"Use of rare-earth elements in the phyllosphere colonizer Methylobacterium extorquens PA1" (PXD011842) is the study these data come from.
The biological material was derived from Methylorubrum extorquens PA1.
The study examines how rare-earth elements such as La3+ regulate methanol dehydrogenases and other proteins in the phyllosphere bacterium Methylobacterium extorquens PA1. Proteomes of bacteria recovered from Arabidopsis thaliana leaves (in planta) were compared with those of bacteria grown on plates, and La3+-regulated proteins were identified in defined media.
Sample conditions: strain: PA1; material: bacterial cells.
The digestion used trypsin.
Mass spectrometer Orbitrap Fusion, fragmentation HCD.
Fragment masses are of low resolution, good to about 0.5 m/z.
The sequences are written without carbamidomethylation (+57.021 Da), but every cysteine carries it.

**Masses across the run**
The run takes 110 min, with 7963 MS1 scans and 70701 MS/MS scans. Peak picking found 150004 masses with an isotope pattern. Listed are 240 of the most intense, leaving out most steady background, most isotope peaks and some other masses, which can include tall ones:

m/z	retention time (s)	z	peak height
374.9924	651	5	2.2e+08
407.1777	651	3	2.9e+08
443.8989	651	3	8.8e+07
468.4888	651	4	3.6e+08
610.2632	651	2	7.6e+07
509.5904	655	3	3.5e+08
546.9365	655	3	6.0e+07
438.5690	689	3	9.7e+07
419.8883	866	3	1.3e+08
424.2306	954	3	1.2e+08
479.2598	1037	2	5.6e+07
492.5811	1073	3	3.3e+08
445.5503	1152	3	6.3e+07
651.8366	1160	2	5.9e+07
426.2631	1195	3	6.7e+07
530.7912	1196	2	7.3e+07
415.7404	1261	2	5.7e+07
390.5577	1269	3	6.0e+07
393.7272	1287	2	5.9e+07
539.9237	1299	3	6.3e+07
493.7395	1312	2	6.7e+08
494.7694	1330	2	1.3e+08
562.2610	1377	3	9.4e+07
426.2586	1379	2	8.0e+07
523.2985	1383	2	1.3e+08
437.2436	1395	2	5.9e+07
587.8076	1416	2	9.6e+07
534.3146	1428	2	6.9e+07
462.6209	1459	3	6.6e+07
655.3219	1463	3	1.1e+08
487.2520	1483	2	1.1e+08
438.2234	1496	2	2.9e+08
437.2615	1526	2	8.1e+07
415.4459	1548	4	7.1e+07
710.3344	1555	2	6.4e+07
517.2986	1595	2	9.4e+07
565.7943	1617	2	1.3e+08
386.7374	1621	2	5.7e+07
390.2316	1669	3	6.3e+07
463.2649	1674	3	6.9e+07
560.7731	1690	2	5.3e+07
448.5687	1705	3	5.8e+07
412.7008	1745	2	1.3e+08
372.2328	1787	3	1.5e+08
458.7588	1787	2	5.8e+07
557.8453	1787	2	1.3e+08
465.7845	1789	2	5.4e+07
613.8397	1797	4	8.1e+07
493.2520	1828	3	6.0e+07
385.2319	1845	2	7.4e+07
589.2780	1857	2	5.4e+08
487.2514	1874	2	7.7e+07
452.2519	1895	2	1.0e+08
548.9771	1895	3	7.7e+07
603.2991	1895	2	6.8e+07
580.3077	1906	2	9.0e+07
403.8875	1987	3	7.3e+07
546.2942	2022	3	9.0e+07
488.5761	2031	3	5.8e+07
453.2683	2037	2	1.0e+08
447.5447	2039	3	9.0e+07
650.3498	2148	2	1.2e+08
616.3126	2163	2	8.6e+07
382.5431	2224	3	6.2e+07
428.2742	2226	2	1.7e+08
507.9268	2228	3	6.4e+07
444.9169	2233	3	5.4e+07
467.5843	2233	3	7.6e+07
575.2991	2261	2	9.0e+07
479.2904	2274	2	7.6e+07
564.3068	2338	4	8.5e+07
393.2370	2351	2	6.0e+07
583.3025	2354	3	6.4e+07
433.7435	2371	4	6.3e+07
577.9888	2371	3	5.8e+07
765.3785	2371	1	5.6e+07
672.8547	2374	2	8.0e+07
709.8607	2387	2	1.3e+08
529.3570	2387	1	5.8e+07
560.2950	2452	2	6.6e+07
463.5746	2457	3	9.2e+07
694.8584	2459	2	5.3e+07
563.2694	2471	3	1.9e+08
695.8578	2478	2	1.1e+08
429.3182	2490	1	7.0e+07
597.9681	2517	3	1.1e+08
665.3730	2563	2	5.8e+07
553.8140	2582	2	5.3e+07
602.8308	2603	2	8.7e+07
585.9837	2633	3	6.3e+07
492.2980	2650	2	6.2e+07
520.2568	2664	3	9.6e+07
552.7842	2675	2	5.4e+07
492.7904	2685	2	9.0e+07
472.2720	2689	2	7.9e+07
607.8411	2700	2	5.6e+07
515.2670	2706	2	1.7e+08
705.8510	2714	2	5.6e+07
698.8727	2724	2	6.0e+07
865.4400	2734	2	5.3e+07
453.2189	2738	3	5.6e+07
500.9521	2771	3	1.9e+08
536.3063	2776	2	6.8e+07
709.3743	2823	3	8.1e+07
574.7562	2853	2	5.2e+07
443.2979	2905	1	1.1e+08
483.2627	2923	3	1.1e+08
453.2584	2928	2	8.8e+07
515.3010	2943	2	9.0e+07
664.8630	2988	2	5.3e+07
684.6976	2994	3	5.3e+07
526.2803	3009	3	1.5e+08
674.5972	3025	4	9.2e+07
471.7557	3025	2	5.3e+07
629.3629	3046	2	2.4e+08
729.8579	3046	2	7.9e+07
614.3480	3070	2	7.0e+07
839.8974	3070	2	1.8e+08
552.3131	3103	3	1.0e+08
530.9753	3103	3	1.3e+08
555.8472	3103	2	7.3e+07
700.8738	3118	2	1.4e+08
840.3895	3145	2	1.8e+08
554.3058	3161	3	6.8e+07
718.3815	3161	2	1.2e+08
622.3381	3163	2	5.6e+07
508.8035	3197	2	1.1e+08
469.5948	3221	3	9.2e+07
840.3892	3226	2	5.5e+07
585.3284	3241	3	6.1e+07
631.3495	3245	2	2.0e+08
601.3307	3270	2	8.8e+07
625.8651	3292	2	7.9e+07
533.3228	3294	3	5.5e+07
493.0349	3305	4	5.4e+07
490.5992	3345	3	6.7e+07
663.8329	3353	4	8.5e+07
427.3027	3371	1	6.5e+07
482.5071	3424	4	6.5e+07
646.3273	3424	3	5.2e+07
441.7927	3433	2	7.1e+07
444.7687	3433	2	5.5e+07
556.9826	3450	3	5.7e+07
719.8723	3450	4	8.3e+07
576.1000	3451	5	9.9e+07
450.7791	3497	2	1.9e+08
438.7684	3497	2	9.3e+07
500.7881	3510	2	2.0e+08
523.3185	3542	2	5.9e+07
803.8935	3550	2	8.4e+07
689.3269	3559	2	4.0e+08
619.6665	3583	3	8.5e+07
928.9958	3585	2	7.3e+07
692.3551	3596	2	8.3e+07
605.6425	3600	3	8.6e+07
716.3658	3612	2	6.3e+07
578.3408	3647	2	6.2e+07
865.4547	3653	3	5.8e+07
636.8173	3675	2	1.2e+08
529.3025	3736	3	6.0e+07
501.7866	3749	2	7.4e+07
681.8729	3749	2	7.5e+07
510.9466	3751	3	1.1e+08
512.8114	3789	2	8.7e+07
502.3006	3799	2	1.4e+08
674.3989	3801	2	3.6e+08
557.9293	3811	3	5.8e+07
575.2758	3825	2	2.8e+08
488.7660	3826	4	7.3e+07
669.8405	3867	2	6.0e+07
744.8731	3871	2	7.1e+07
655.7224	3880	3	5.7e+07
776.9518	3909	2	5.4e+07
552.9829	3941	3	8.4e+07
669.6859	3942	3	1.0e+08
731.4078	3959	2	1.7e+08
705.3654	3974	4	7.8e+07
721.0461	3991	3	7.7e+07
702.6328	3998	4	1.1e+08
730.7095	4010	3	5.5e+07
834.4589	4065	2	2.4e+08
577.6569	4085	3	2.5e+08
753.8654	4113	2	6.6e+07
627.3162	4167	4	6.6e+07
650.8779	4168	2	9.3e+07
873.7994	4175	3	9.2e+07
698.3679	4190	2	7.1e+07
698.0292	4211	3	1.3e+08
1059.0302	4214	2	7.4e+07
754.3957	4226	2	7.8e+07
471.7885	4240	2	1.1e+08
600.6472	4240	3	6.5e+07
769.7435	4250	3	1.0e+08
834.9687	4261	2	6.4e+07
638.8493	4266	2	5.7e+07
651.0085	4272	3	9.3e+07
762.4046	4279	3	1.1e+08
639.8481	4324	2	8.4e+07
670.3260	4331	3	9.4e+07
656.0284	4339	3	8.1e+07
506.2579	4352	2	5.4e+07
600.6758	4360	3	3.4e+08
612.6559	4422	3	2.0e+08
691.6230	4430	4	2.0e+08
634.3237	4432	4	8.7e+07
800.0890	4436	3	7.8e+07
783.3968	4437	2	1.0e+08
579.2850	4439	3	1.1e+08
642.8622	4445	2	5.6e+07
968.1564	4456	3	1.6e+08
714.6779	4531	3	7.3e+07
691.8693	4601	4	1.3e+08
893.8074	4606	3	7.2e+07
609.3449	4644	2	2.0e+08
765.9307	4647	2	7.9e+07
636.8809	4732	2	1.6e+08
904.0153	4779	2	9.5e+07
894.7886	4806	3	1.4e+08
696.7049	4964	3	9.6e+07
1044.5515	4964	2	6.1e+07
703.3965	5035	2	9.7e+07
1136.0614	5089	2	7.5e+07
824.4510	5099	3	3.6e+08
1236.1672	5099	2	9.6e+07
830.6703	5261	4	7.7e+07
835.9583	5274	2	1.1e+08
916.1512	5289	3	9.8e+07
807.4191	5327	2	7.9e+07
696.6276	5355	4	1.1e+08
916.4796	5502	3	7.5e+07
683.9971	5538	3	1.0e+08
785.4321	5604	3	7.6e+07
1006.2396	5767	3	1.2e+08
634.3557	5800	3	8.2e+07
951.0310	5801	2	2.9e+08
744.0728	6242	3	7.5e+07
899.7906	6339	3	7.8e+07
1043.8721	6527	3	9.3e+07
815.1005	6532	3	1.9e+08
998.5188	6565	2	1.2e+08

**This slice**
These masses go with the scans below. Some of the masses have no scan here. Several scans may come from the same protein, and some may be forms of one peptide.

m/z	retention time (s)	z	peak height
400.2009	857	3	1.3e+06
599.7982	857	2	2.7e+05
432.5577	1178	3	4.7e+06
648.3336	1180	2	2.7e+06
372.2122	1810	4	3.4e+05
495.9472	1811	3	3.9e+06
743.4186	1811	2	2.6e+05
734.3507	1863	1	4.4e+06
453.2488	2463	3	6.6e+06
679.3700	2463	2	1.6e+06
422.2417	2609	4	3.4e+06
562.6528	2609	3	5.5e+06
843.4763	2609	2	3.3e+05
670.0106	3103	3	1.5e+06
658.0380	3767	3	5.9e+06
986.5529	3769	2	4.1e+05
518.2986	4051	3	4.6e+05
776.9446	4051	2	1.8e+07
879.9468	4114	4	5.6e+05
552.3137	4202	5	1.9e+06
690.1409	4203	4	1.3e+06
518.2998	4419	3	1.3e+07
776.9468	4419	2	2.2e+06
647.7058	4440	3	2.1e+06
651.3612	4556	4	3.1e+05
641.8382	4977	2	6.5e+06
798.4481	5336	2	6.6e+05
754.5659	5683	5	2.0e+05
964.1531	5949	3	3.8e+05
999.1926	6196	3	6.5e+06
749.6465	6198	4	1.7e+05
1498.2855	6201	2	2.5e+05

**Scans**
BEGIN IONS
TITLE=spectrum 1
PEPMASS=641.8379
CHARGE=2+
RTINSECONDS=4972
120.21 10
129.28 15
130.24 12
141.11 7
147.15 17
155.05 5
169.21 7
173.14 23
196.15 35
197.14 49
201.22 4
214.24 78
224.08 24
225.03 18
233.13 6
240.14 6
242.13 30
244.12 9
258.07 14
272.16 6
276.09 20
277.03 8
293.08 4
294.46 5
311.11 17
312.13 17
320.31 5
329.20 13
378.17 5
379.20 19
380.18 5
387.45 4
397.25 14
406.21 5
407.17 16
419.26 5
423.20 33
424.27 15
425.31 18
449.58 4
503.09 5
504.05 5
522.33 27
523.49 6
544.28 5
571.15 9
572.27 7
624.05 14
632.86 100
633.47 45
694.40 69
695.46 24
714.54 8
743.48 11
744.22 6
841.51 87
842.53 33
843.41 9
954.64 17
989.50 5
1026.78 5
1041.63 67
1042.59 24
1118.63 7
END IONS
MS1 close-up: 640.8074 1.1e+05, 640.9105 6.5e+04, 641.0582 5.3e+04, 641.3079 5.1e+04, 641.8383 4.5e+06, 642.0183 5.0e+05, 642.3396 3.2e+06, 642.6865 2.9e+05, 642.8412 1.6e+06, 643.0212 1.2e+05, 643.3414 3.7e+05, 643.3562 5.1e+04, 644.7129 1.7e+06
Best candidate: QLSLFGDVFEK (confidence 99%)
Protein: Peptidase S41 (BK022_26465, A0A1S1NZK6, Methylorubrum extorquens)
Assignments:
632.86 prec-H2O²⁺
841.51 y7
214.24 a2
694.40 y6
1041.63 y9
842.53 y7+i
423.20 y3
242.13 b2
522.33 y4
695.46 y6+i
224.08 b2-H2O
1042.59 y9+i
276.09 y2
425.31 b4-NH3
311.11 b3-H2O
147.15 y1
954.64 y8
129.28 y1-H2O
258.07 y2-H2O
329.20 b3
743.48 b7-H2O
120.21 F immonium
1118.63 b10-H2O
523.49 y4+i
989.50 b9-H2O
406.21 y3-NH3

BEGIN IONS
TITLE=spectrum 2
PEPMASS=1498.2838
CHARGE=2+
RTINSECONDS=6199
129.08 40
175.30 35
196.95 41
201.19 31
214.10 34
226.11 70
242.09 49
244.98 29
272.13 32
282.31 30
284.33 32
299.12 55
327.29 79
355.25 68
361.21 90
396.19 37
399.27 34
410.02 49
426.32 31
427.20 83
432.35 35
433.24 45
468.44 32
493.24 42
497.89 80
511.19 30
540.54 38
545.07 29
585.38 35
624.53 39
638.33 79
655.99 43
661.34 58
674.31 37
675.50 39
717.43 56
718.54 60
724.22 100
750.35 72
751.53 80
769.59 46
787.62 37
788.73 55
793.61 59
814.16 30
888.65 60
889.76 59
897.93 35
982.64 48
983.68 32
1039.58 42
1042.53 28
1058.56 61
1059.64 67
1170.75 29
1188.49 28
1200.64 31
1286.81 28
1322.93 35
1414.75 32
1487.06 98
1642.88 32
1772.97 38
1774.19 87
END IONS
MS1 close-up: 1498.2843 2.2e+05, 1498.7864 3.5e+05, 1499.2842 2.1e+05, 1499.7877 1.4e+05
Best candidate: AGLLANDIITQIDEDQVQGLTLNQAVDK (confidence 99%)
Protein: Peptidase S41 (BK022_26465, A0A1S1NZK6, Methylorubrum extorquens)
Assignments:
361.21 y3
638.33 b7-NH3
750.35 b8-H2O
355.25 b4
1058.56 y10
888.65 y8
242.09 b3
982.64 b10
129.08 b2
1772.97 y16
540.54 b6
674.31 y6
787.62 y7
432.35 y4
214.10 a3
983.68 b10+i
426.32 b5
244.98 y2-NH3

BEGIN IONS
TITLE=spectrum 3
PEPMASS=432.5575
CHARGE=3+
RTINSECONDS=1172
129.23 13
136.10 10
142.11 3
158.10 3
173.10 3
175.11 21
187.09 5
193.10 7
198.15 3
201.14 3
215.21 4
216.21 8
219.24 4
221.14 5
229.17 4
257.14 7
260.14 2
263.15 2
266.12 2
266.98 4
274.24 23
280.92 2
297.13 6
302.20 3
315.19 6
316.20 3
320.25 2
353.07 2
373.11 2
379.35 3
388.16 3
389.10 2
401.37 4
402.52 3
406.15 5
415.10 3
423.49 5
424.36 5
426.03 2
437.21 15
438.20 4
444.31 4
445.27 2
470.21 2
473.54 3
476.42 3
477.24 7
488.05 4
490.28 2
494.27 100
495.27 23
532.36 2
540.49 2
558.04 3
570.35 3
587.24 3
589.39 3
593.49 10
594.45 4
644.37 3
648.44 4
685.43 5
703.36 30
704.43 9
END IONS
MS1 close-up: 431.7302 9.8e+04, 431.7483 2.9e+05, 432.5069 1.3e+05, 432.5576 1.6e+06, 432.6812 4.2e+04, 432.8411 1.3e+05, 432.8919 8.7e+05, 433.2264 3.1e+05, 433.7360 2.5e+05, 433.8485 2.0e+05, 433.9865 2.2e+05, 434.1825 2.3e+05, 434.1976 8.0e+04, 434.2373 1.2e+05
Best candidate: SKVESGDVGYVR (confidence 99%)
Protein: Peptidase S41 (BK022_26465, A0A1S1NZK6, Methylorubrum extorquens)
Assignments:
494.27 y4
703.36 b7
274.24 y2
495.27 y4+i
175.11 y1
437.21 y3
136.10 Y immonium
593.49 y5
704.43 b7+i
216.21 b2
315.19 b3
594.45 y5+i
444.31 b4
438.20 y3+i
198.15 b2-H2O

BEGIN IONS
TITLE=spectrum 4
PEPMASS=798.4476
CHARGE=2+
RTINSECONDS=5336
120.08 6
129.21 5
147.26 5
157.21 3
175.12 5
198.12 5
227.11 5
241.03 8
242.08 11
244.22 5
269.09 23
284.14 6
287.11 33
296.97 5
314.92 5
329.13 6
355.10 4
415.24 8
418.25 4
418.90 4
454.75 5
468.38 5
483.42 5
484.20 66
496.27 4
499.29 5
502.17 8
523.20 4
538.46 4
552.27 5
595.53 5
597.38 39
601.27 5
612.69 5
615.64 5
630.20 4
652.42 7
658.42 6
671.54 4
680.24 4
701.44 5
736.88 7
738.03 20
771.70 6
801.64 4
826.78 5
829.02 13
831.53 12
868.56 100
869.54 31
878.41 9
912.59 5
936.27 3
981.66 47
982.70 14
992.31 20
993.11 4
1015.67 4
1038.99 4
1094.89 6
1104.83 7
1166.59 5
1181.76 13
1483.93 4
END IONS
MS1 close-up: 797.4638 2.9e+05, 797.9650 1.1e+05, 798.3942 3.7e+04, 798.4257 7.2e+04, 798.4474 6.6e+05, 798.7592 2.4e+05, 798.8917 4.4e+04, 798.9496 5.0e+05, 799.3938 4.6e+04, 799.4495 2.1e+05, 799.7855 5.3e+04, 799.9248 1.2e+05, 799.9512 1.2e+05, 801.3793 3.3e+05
Best candidate: (+43.01)-GSVQSIIPLGGQGALR (confidence 85%) or something unlisted (confidence 15%)
Protein: Peptidase S41 (BK022_26465, A0A1S1NZK6, Methylorubrum extorquens)
Assignments:
868.56 y9
484.20 b5-H2O
981.66 y10
597.38 b6-H2O
287.11 b3
869.54 y9+i
269.09 b3-H2O
982.70 y10+i
1181.76 y12
415.24 b4
502.17 b5
658.42 y7
175.12 y1
601.27 y6
157.21 y1-H2O

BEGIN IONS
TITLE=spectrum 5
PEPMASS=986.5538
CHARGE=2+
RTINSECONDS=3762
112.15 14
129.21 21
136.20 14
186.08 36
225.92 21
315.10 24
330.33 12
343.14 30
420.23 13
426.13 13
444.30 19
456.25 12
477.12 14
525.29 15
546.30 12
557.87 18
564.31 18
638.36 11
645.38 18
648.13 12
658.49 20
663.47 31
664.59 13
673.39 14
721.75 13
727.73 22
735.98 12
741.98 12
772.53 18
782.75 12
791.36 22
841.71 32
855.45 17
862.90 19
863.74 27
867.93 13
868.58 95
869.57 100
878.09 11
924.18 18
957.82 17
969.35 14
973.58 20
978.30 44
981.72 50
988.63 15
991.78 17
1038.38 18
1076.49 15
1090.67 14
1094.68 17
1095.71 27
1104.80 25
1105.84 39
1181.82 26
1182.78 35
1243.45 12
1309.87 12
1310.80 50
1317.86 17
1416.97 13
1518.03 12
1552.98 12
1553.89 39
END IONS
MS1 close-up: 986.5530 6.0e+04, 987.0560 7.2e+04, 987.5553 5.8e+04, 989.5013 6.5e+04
Compared with scan 4, this peptide measures about 376.21 Da heavier. Recurring here: scan 4's y7, y9, y10 and y12. Shifted by that mass: scan 4's b3 to 663.47 (b7 here), b4 to 791.36 (b8 here).
Best candidate: SFGKGSVQSIIPLGGQGALR (confidence 99%)
Protein: Peptidase S41 (BK022_26465, A0A1S1NZK6, Methylorubrum extorquens)
Assignments:
869.57 y18²⁺
868.58 y9
981.72 y10
663.47 b7
1181.82 y12
1104.80 b11
791.36 b8
973.58 b10-H2O
658.49 y7
564.31 b6
645.38 b7-H2O
1094.68 y11
664.59 b7+i
420.23 b4
1552.98 y16
1309.87 y13
546.30 b6-H2O

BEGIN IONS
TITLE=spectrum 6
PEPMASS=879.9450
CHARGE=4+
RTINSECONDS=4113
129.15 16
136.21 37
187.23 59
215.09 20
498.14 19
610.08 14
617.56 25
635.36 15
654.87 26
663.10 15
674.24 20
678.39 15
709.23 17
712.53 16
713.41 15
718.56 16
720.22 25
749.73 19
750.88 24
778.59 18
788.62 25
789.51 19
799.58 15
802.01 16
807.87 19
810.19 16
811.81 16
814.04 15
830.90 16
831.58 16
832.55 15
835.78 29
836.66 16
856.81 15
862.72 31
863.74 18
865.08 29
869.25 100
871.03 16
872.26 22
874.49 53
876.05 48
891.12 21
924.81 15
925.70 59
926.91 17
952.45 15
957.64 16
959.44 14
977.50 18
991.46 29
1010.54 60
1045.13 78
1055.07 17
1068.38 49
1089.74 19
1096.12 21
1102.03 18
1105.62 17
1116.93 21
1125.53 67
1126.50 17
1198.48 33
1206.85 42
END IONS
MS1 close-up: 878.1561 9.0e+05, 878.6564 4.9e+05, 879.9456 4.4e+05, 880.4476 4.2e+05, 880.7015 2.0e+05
Best candidate: not identified

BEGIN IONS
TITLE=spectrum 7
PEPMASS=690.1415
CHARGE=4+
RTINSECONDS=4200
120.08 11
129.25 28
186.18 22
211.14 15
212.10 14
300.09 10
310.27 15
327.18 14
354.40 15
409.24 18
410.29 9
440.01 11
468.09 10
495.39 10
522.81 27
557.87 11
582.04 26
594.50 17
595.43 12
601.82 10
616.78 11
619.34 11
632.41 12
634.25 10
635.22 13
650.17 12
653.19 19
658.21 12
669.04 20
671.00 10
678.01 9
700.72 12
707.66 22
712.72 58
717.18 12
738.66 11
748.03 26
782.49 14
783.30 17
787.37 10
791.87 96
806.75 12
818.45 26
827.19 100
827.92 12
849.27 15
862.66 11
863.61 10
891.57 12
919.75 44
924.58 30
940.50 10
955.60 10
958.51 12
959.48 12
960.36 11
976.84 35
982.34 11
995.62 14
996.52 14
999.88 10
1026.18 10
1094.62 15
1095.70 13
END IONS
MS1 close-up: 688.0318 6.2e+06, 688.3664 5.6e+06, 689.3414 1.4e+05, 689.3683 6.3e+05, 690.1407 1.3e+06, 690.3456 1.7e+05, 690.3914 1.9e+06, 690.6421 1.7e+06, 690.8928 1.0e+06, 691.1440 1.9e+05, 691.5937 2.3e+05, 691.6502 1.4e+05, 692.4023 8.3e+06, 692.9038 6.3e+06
Best candidate: GKPIVVLVNGGAASASEIVAGALQDHKR (confidence 99%)
Protein: Peptidase S41 (BK022_26465, A0A1S1NZK6, Methylorubrum extorquens)
Assignments:
827.19 y16²⁺
791.87 y15²⁺
712.72 y13²⁺
919.75 y19²⁺
976.84 y20²⁺
924.58 y8
748.03 y14²⁺
186.18 b2
707.66 b7
669.04 y12²⁺
594.50 b6
1094.62 y10
354.40 b7²⁺
995.62 y9
806.75 b8
632.41 b14²⁺
862.66 y17²⁺
1026.18 y21²⁺
495.39 b5

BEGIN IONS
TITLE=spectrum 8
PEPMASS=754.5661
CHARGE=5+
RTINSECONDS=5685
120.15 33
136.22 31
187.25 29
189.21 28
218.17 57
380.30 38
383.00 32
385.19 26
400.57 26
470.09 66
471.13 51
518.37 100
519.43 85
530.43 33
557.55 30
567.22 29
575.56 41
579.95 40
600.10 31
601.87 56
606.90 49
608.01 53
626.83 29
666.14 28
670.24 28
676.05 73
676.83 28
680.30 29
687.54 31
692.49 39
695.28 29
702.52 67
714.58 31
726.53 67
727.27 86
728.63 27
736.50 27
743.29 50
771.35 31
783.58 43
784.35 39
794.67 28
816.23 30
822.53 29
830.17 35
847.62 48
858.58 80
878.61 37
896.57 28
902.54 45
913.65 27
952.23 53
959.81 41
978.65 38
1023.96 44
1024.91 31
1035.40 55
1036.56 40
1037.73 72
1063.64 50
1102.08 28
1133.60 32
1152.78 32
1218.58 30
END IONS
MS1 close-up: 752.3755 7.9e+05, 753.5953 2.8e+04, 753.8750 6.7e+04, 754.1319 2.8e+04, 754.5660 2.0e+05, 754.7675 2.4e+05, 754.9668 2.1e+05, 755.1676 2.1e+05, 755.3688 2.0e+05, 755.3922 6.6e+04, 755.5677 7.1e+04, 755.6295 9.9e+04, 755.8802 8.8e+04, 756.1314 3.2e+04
Best candidate: TDYVEKPEEAKLIESAVNGMLTSLDPHSSYMDAK (confidence 90%)
Protein: Peptidase S41 (BK022_26465, A0A1S1NZK6, Methylorubrum extorquens)
Assignments:
518.37 y9²⁺
1037.73 b19²⁺
702.52 b12²⁺
218.17 y2
1035.40 y9
952.23 b17²⁺
902.54 b16²⁺
1036.56 y9+i
380.30 b3
136.22 Y immonium
816.23 b7-NH3
189.21 a2
736.50 b6

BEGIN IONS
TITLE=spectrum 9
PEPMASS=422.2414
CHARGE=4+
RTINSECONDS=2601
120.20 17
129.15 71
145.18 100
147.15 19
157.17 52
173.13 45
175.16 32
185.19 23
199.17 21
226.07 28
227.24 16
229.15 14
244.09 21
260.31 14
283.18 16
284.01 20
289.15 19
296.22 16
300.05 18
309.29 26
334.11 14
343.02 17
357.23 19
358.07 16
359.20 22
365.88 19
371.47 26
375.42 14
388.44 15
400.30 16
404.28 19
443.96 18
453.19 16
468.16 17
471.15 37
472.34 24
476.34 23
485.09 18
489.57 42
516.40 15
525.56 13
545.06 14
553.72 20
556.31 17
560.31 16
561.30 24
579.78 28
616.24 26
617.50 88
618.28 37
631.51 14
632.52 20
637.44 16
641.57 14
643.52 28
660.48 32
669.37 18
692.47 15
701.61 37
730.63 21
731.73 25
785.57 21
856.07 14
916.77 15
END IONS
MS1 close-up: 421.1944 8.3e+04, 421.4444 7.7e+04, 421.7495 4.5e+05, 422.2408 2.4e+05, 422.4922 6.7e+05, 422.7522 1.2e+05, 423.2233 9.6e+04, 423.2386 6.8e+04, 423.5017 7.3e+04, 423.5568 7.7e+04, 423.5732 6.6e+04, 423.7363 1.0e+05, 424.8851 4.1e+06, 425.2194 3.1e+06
Best candidate: TAIDKLQGEIGGDKLK (confidence 99%)
Protein: Peptidase S41 (BK022_26465, A0A1S1NZK6, Methylorubrum extorquens)
Assignments:
145.18 a2
617.50 y6
129.15 y1-H2O
173.13 b2
579.78 y11²⁺
643.52 y12²⁺
730.63 y7
147.15 y1
560.31 y5
388.44 y3
916.77 y9
260.31 y2

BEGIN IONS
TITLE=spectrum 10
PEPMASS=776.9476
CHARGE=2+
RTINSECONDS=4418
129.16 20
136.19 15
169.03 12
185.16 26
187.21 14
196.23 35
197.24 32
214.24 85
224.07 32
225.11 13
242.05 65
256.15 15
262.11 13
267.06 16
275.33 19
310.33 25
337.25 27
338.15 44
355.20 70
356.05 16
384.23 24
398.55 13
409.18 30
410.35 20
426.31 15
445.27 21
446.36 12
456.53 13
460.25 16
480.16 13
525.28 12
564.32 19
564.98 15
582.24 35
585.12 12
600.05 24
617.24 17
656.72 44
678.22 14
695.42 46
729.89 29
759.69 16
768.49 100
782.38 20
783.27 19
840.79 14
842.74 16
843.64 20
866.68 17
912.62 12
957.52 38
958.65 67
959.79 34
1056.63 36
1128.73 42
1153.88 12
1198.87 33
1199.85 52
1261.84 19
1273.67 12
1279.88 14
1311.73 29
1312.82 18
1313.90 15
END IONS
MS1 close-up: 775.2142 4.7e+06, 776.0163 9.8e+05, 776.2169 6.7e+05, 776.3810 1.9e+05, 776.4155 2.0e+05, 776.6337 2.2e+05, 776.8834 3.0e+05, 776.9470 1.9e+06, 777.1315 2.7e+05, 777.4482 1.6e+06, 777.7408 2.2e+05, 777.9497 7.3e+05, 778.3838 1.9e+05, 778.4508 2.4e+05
Best candidate: QLIAAVDFLHGIQK (confidence 99%)
Protein: Peptidase S41 (BK022_26465, A0A1S1NZK6, Methylorubrum extorquens)
Assignments:
214.24 a2
355.20 b3
242.05 b2
695.42 y6
338.15 b3-NH3
656.72 y12²⁺
957.52 y8
1056.63 y9
582.24 y5
224.07 b2-H2O
409.18 b4-NH3
1311.73 y12
337.25 b3-H2O
600.05 y11²⁺
445.27 y4
564.32 y5-H2O or y10²⁺
1312.82 y12+i
356.05 b3+i
426.31 b4

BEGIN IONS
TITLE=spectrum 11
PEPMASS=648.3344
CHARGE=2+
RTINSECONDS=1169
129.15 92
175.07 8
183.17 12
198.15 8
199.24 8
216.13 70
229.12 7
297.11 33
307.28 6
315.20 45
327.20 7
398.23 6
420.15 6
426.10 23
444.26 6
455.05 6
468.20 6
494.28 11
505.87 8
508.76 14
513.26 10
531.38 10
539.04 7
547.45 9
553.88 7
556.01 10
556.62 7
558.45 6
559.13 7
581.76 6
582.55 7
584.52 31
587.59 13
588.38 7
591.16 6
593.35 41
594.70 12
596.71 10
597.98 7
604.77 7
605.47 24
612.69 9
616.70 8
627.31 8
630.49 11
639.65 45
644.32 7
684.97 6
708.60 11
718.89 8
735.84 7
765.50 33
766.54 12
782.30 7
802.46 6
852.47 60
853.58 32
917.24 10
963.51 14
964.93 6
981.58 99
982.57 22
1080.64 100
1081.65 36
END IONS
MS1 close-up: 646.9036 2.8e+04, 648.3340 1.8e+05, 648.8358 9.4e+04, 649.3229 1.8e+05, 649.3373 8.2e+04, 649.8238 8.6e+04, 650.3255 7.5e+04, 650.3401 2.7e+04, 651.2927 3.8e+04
Same neutral mass as scan 3, at another charge and at about the same time. The peaks in common include that scan's b2, b3, b4, y1, y4 and y5.
Best candidate: SKVESGDVGYVR (confidence 99%)
Protein: Peptidase S41 (BK022_26465, A0A1S1NZK6, Methylorubrum extorquens)
Assignments:
1080.64 y10
981.58 y9
216.13 b2
852.47 y8
315.20 b3
639.65 prec-H2O²⁺
593.35 y5
1081.65 y10+i
765.50 y7
853.58 y8+i
982.57 y9+i
963.51 y9-H2O
766.54 y7+i
494.28 y4
708.60 y6
531.38 b5
513.26 b5-H2O
198.15 b2-H2O
175.07 y1
604.77 y11²⁺
588.38 b6
444.26 b4
802.46 b8

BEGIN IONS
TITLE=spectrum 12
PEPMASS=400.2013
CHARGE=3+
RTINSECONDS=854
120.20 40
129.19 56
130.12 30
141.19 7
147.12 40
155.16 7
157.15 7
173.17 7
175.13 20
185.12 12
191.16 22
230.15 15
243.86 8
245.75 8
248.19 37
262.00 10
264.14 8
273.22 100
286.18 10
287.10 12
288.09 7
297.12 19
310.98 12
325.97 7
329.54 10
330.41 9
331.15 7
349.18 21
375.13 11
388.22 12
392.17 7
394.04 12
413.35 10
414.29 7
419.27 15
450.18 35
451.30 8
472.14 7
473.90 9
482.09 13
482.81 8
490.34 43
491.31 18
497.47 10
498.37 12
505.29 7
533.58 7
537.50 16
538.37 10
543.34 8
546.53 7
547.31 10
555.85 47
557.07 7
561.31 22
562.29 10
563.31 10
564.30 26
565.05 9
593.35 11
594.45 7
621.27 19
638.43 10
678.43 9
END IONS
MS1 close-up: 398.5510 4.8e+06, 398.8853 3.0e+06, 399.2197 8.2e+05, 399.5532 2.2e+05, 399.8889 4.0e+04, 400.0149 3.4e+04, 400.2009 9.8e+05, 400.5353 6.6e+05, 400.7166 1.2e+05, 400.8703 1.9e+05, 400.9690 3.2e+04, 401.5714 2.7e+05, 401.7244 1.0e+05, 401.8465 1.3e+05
Best candidate: AFRDMQTTTK (confidence 99%)
Protein: Peptidase S41 (BK022_26465, A0A1S1NZK6, Methylorubrum extorquens)
Assignments:
129.19 y1-H2O
490.34 b4
147.12 y1
120.20 F immonium
248.19 y2
450.18 y4
564.30 y9²⁺
191.16 a2
561.31 y5-NH3
349.18 y3
175.13 y3²⁺
621.27 b5
491.31 b4+i
230.15 y2-H2O
375.13 b3 or b6²⁺
562.29 y5-NH3+i
451.30 y4+i
245.75 b4²⁺
472.14 b4-H2O
331.15 y3-H2O

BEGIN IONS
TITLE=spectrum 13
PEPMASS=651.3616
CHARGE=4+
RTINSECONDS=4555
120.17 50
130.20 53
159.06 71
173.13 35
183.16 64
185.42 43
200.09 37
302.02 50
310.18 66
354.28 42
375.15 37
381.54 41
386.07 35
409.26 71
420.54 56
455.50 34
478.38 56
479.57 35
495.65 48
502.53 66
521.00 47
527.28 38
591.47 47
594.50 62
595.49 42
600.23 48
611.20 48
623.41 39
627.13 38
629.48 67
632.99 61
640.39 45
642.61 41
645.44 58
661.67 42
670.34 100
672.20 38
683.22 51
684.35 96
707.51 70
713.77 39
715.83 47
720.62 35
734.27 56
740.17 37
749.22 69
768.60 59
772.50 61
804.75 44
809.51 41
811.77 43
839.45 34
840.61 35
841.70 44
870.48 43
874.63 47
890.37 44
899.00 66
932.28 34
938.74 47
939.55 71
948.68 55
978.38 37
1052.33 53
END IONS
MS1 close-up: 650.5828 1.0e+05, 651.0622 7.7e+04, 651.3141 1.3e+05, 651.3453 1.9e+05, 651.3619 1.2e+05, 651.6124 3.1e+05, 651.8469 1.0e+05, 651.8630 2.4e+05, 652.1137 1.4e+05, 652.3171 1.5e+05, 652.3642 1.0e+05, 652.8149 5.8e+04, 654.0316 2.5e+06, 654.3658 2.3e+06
Best candidate: GKPIVVLVN(+0.98)GGAASASEIVAGALQDHK (confidence 40%) or something unlisted (confidence 60%)
Protein: Peptidase S41 (BK022_26465, A0A1S1NZK6, Methylorubrum extorquens), if the peptide is right
Assignments:
707.51 b7
749.22 y15²⁺
899.00 y19²⁺
594.50 b6
632.99 b14²⁺ or y20³⁺
768.60 y7
948.68 y20²⁺
938.74 y9
640.39 y5
841.70 y18²⁺
713.77 y14²⁺
527.28 y4
839.45 y8

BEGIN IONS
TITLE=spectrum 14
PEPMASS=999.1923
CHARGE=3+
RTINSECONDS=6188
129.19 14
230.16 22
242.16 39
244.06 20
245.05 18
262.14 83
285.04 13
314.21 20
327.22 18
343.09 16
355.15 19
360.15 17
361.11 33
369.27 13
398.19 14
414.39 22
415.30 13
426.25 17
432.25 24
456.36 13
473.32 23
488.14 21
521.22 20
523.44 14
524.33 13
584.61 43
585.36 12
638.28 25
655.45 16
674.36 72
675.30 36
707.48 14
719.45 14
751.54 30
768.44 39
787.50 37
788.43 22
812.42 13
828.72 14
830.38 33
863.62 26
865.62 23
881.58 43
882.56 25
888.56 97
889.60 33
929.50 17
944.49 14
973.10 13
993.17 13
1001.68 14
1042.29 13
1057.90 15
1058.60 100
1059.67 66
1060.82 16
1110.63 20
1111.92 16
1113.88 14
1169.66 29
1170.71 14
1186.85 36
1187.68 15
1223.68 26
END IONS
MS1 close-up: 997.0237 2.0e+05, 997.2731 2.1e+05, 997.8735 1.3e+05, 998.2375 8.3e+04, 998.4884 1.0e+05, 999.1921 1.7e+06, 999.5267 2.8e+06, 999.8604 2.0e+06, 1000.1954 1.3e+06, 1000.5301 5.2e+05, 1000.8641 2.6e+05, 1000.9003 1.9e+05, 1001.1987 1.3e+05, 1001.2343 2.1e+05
Same neutral mass as scan 2, at another charge and at about the same time. Shared peaks include that scan's b4, b5, y3, y4, y6, y7, y8 and y10.
Best candidate: AGLLANDIITQIDEDQVQGLTLNQAVDK (confidence 99%)
Protein: Peptidase S41 (BK022_26465, A0A1S1NZK6, Methylorubrum extorquens)
Assignments:
1058.60 y10
888.56 y8
262.14 y2
674.36 y6
1059.67 y10+i
881.58 b9
242.16 b3
768.44 b8
787.50 y7
1186.85 y11
675.30 y6+i
889.60 y8+i
361.11 y3
1169.66 y11-NH3
1223.68 b12
882.56 b9+i
638.28 b7-NH3
432.25 y4
788.43 y7+i
1110.63 b11
355.15 b4
327.22 a4
426.25 b5
655.45 b7
1057.90 y19²⁺
1187.68 y11+i
707.48 y13²⁺
1170.71 y11-NH3+i
1001.68 y9
129.19 b2 or y1-H2O
993.17 prec-H2O³⁺

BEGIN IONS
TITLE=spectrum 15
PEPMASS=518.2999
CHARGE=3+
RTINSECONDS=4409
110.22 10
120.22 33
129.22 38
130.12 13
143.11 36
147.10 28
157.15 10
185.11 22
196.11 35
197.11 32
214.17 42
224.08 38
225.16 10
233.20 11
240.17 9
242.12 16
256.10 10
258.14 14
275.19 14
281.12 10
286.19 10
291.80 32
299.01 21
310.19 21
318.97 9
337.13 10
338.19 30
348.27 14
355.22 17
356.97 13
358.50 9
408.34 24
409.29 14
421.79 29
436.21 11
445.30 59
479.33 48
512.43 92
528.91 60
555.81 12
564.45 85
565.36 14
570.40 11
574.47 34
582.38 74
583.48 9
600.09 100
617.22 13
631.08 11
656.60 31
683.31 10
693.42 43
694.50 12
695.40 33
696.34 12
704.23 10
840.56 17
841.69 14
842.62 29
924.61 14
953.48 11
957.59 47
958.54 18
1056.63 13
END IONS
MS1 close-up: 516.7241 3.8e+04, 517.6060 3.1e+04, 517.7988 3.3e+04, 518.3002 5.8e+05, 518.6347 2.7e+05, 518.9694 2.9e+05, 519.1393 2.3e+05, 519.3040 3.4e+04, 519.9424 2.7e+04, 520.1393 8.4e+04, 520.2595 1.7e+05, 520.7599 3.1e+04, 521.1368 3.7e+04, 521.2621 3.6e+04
The same neutral mass as scan 10, in a different charge state and at about the same time. Recurring here: scan 10's b3, y4, y5, y6, y8, y9, y11²⁺ and y12²⁺.
Best candidate: QLIAAVDFLHGIQK (confidence 99%)
Protein: Peptidase S41 (BK022_26465, A0A1S1NZK6, Methylorubrum extorquens)
Assignments:
600.09 y11²⁺
512.43 prec-H2O³⁺
564.45 y10²⁺
582.38 y5
528.91 y9²⁺
445.30 y4
479.33 y8²⁺
957.59 y8
214.17 a2
129.22 y1-H2O
574.47 b11-H2O²⁺
695.40 y6
120.22 F immonium
291.80 y5²⁺
656.60 y12²⁺
338.19 b3-NH3
421.79 y7²⁺
842.62 y7
147.10 y1
408.34 b4-H2O
958.54 y8+i
355.22 b3
242.12 b2
258.14 y2-NH3
348.27 y6²⁺
275.19 y2
1056.63 y9
696.34 y6+i
631.08 b12-H2O²⁺
110.22 H immonium
704.23 b13²⁺ or y13-H2O²⁺

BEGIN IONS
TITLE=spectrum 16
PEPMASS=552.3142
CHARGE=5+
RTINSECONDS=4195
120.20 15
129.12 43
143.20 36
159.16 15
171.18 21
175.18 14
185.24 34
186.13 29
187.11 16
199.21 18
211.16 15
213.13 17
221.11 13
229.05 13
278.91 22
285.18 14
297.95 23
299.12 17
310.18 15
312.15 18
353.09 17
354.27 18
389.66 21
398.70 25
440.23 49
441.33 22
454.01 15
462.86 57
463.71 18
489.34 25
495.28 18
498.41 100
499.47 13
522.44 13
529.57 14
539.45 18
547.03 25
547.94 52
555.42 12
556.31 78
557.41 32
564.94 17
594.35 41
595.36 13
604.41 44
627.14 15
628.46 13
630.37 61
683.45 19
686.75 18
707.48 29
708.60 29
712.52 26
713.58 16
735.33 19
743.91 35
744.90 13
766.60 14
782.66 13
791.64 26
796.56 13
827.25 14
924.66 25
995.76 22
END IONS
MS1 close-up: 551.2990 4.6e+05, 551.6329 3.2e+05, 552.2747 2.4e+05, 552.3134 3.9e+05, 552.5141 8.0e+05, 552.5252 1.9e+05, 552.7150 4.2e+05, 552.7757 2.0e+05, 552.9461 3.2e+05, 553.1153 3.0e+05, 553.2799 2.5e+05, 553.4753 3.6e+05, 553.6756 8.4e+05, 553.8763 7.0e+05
The same neutral mass as scan 7, in a different charge state and at about the same time. Shared peaks include scan 7's b5, b6, b7, b7²⁺, y13²⁺, y15²⁺ and y16²⁺.
Best candidate: GKPIVVLVNGGAASASEIVAGALQDHKR (confidence 99%)
Protein: Peptidase S41 (BK022_26465, A0A1S1NZK6, Methylorubrum extorquens)
Assignments:
498.41 y9²⁺
462.86 y8²⁺
547.94 y10²⁺
440.23 y3
604.41 y11²⁺
594.35 b6
707.48 b7
791.64 y15²⁺
712.52 y13²⁺
489.34 b10²⁺
398.70 y6²⁺
297.95 b6²⁺
683.45 y5
354.27 b7²⁺
495.28 b5
827.25 y16²⁺
175.18 y1
285.18 y2-H2O
595.36 b6+i
796.56 y6
555.42 y4

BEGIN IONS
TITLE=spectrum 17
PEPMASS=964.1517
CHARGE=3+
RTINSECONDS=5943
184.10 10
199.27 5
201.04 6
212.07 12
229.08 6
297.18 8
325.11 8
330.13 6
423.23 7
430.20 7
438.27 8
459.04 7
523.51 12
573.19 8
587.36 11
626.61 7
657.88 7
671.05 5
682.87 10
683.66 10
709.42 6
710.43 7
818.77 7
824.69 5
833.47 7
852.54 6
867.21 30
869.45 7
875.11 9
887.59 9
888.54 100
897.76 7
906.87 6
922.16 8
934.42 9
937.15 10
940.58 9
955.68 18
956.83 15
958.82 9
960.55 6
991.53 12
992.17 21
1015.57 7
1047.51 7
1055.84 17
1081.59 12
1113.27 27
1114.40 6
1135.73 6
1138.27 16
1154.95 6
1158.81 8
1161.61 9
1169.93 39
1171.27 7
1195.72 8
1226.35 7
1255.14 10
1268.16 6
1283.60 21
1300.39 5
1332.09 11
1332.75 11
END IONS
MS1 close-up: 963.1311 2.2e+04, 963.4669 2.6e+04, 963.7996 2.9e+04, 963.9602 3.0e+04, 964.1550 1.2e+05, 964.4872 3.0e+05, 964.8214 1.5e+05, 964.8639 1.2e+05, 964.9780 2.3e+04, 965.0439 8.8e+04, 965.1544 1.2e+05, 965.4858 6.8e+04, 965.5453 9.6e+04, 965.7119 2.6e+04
Best candidate: NNPGGLLDQAVM(+15.99)VSDAFLDRGEIVSTR (confidence 99%)
Protein: Peptidase S41 (BK022_26465, A0A1S1NZK6, Methylorubrum extorquens)
Assignments:
888.54 y25³⁺
1169.93 y21²⁺
1113.27 y20²⁺
1283.60 y24²⁺
1055.84 y19²⁺
991.53 y18²⁺
212.07 b2-NH3
1332.09 y25²⁺
1255.14 y23²⁺
1158.81 b22²⁺
1015.57 y9-NH3
423.23 b5-NH3
229.08 b2
201.04 a2

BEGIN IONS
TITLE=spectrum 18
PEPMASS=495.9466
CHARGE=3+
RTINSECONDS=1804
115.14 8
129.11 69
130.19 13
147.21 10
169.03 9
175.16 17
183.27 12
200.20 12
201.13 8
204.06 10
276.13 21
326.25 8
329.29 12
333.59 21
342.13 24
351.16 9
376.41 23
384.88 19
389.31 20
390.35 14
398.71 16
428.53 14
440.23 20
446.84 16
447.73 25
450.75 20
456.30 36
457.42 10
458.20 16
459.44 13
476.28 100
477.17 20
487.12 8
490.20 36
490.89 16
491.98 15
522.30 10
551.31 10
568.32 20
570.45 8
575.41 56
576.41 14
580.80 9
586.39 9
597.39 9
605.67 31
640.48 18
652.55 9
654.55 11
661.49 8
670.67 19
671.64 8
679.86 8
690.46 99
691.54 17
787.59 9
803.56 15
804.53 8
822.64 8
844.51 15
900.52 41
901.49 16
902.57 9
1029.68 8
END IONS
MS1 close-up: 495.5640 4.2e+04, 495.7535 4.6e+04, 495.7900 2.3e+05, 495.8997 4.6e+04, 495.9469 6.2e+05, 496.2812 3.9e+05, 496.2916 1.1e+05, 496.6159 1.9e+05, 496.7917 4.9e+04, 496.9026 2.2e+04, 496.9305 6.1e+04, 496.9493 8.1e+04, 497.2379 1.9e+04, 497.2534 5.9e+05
Best candidate: KEAKEPLDVSLTR (confidence 99%)
Protein: Peptidase S41 (BK022_26465, A0A1S1NZK6, Methylorubrum extorquens)
Assignments:
476.28 y4
690.46 y6
575.41 y5
900.52 y8
490.20 prec-H2O³⁺
456.30 b8²⁺
605.67 b11²⁺
342.13 b6²⁺
276.13 y2
477.17 y4+i
389.31 y3
568.32 b5-H2O
440.23 b4-NH3
450.75 y8²⁺
691.54 y6+i
175.16 y1
901.49 y8+i
803.56 y7
576.41 y5+i
329.29 b3
586.39 b5
1029.68 y9
804.53 y7+i
679.86 y12²⁺

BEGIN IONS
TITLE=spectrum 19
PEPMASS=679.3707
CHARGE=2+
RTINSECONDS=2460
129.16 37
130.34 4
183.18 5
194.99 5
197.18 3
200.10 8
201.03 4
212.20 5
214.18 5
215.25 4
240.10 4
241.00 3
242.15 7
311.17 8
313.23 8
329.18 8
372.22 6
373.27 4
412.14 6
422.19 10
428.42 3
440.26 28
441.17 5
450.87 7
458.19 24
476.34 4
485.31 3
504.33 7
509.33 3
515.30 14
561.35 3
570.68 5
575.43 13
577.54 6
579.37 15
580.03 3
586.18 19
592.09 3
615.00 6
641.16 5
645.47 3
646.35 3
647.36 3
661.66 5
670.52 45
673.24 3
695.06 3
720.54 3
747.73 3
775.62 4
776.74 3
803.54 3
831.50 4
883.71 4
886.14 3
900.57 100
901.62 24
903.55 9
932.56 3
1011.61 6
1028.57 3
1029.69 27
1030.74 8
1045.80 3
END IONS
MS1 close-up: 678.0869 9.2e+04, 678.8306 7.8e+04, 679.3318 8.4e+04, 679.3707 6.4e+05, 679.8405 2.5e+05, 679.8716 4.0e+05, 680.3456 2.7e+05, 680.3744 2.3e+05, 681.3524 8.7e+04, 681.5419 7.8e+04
Against scan 18, the neutral mass is about 128.09 Da lighter. Recurring here: scan 18's y4, y5, y7, y8, y8²⁺ and y9. Moved by the same mass: that scan's b5 to 458.19 (b4 here).
Best candidate: EAKEPLDVSLTR (confidence 99%)
Protein: Peptidase S41 (BK022_26465, A0A1S1NZK6, Methylorubrum extorquens)
Assignments:
900.57 y8
670.52 prec-H2O²⁺
440.26 b4-H2O
1029.69 y9
458.19 b4
901.62 y8+i
579.37 y10²⁺
515.30 y9²⁺
575.43 y5
329.18 b3
1030.74 y9+i
311.17 b3-H2O
450.87 y8²⁺
1011.61 y9-H2O
372.22 y3-NH3
183.18 b2-H2O
476.34 y4
803.54 y7

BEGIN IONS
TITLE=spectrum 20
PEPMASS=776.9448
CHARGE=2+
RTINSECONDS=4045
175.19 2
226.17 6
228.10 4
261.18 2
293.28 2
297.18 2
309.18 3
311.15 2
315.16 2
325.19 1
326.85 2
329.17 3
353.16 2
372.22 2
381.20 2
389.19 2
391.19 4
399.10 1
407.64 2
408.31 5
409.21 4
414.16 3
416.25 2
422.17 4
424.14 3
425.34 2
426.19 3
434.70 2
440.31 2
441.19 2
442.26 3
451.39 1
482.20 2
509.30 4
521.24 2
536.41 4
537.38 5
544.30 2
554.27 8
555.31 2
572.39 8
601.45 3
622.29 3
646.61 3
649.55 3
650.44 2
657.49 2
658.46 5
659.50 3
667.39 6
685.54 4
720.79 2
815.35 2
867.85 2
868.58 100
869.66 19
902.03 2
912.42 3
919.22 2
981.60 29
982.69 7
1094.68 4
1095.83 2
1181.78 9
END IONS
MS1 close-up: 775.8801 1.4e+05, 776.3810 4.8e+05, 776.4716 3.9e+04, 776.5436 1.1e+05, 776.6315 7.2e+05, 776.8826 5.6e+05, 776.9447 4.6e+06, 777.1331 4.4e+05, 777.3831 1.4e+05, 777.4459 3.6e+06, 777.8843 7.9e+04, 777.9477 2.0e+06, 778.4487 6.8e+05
Against scan 4, the neutral mass is about 43.01 Da lighter. Shared peaks include scan 4's y1, y6, y7, y9, y10 and y12. Shifted by that mass: that scan's b4 to 372.22.
Best candidate: GSVQSIIPLGGQGALR (confidence 99%)
Protein: Peptidase S41 (BK022_26465, A0A1S1NZK6, Methylorubrum extorquens)
Assignments:
868.58 y9
981.60 y10
869.66 y9+i
1181.78 y12
572.39 b6
554.27 b6-H2O
982.69 y10+i
226.17 b3-H2O
667.39 b7-H2O
658.46 y7
685.54 b7
1094.68 y11
442.26 b5-NH3
601.45 y6
372.22 b4
441.19 b5-H2O
1095.83 y11+i
175.19 y1

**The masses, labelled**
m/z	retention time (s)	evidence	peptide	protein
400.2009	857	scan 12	AFRDMQTTTK	Peptidase S41 (A0A1S1NZK6)
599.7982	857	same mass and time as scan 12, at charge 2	AFRDMQTTTK	Peptidase S41 (A0A1S1NZK6)
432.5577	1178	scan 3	SKVESGDVGYVR	Peptidase S41 (A0A1S1NZK6)
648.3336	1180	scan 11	SKVESGDVGYVR	Peptidase S41 (A0A1S1NZK6)
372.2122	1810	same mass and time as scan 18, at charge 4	KEAKEPLDVSLTR	Peptidase S41 (A0A1S1NZK6)
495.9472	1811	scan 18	KEAKEPLDVSLTR	Peptidase S41 (A0A1S1NZK6)
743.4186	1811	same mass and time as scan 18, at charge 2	KEAKEPLDVSLTR	Peptidase S41 (A0A1S1NZK6)
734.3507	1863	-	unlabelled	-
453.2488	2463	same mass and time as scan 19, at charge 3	EAKEPLDVSLTR	Peptidase S41 (A0A1S1NZK6)
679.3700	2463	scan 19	EAKEPLDVSLTR	Peptidase S41 (A0A1S1NZK6)
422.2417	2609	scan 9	TAIDKLQGEIGGDKLK	Peptidase S41 (A0A1S1NZK6)
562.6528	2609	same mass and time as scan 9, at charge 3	TAIDKLQGEIGGDKLK	Peptidase S41 (A0A1S1NZK6)
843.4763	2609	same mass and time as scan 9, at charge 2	TAIDKLQGEIGGDKLK	Peptidase S41 (A0A1S1NZK6)
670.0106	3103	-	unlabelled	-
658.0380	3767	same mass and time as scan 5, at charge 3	SFGKGSVQSIIPLGGQGALR	Peptidase S41 (A0A1S1NZK6)
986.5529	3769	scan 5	SFGKGSVQSIIPLGGQGALR	Peptidase S41 (A0A1S1NZK6)
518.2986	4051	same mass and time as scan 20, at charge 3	GSVQSIIPLGGQGALR	Peptidase S41 (A0A1S1NZK6)
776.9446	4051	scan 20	GSVQSIIPLGGQGALR	Peptidase S41 (A0A1S1NZK6)
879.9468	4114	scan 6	unlabelled	-
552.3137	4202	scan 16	GKPIVVLVNGGAASASEIVAGALQDHKR	Peptidase S41 (A0A1S1NZK6)
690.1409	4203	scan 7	GKPIVVLVNGGAASASEIVAGALQDHKR	Peptidase S41 (A0A1S1NZK6)
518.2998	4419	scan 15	QLIAAVDFLHGIQK	Peptidase S41 (A0A1S1NZK6)
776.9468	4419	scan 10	QLIAAVDFLHGIQK	Peptidase S41 (A0A1S1NZK6)
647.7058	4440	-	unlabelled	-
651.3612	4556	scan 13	GKPIVVLVN(+0.98)GGAASASEIVAGALQDHK (only a guess)	Peptidase S41 (A0A1S1NZK6), if the peptide is right
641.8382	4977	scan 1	QLSLFGDVFEK	Peptidase S41 (A0A1S1NZK6)
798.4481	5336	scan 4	(+43.01)-GSVQSIIPLGGQGALR	Peptidase S41 (A0A1S1NZK6)
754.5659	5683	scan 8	TDYVEKPEEAKLIESAVNGMLTSLDPHSSYMDAK	Peptidase S41 (A0A1S1NZK6)
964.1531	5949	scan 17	NNPGGLLDQAVM(+15.99)VSDAFLDRGEIVSTR	Peptidase S41 (A0A1S1NZK6)
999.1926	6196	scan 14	AGLLANDIITQIDEDQVQGLTLNQAVDK	Peptidase S41 (A0A1S1NZK6)
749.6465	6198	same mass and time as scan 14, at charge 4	AGLLANDIITQIDEDQVQGLTLNQAVDK	Peptidase S41 (A0A1S1NZK6)
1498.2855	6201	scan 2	AGLLANDIITQIDEDQVQGLTLNQAVDK	Peptidase S41 (A0A1S1NZK6)

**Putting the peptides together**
- Scans 1, 2, 3, 4, 5, 7, 8, 9, 10, 11, 12, 14, 15, 16, 17, 18, 19 and 20: 13 peptides of Peptidase S41 (BK022_26465, A0A1S1NZK6, Methylorubrum extorquens). These scans cover residues 42-52, 55-98, 129-156, 172-184, 194-205, 219-234, 242-268, 288-315, 323-342 and 415-428 of its 440 residues. Scan 13 may belong here too.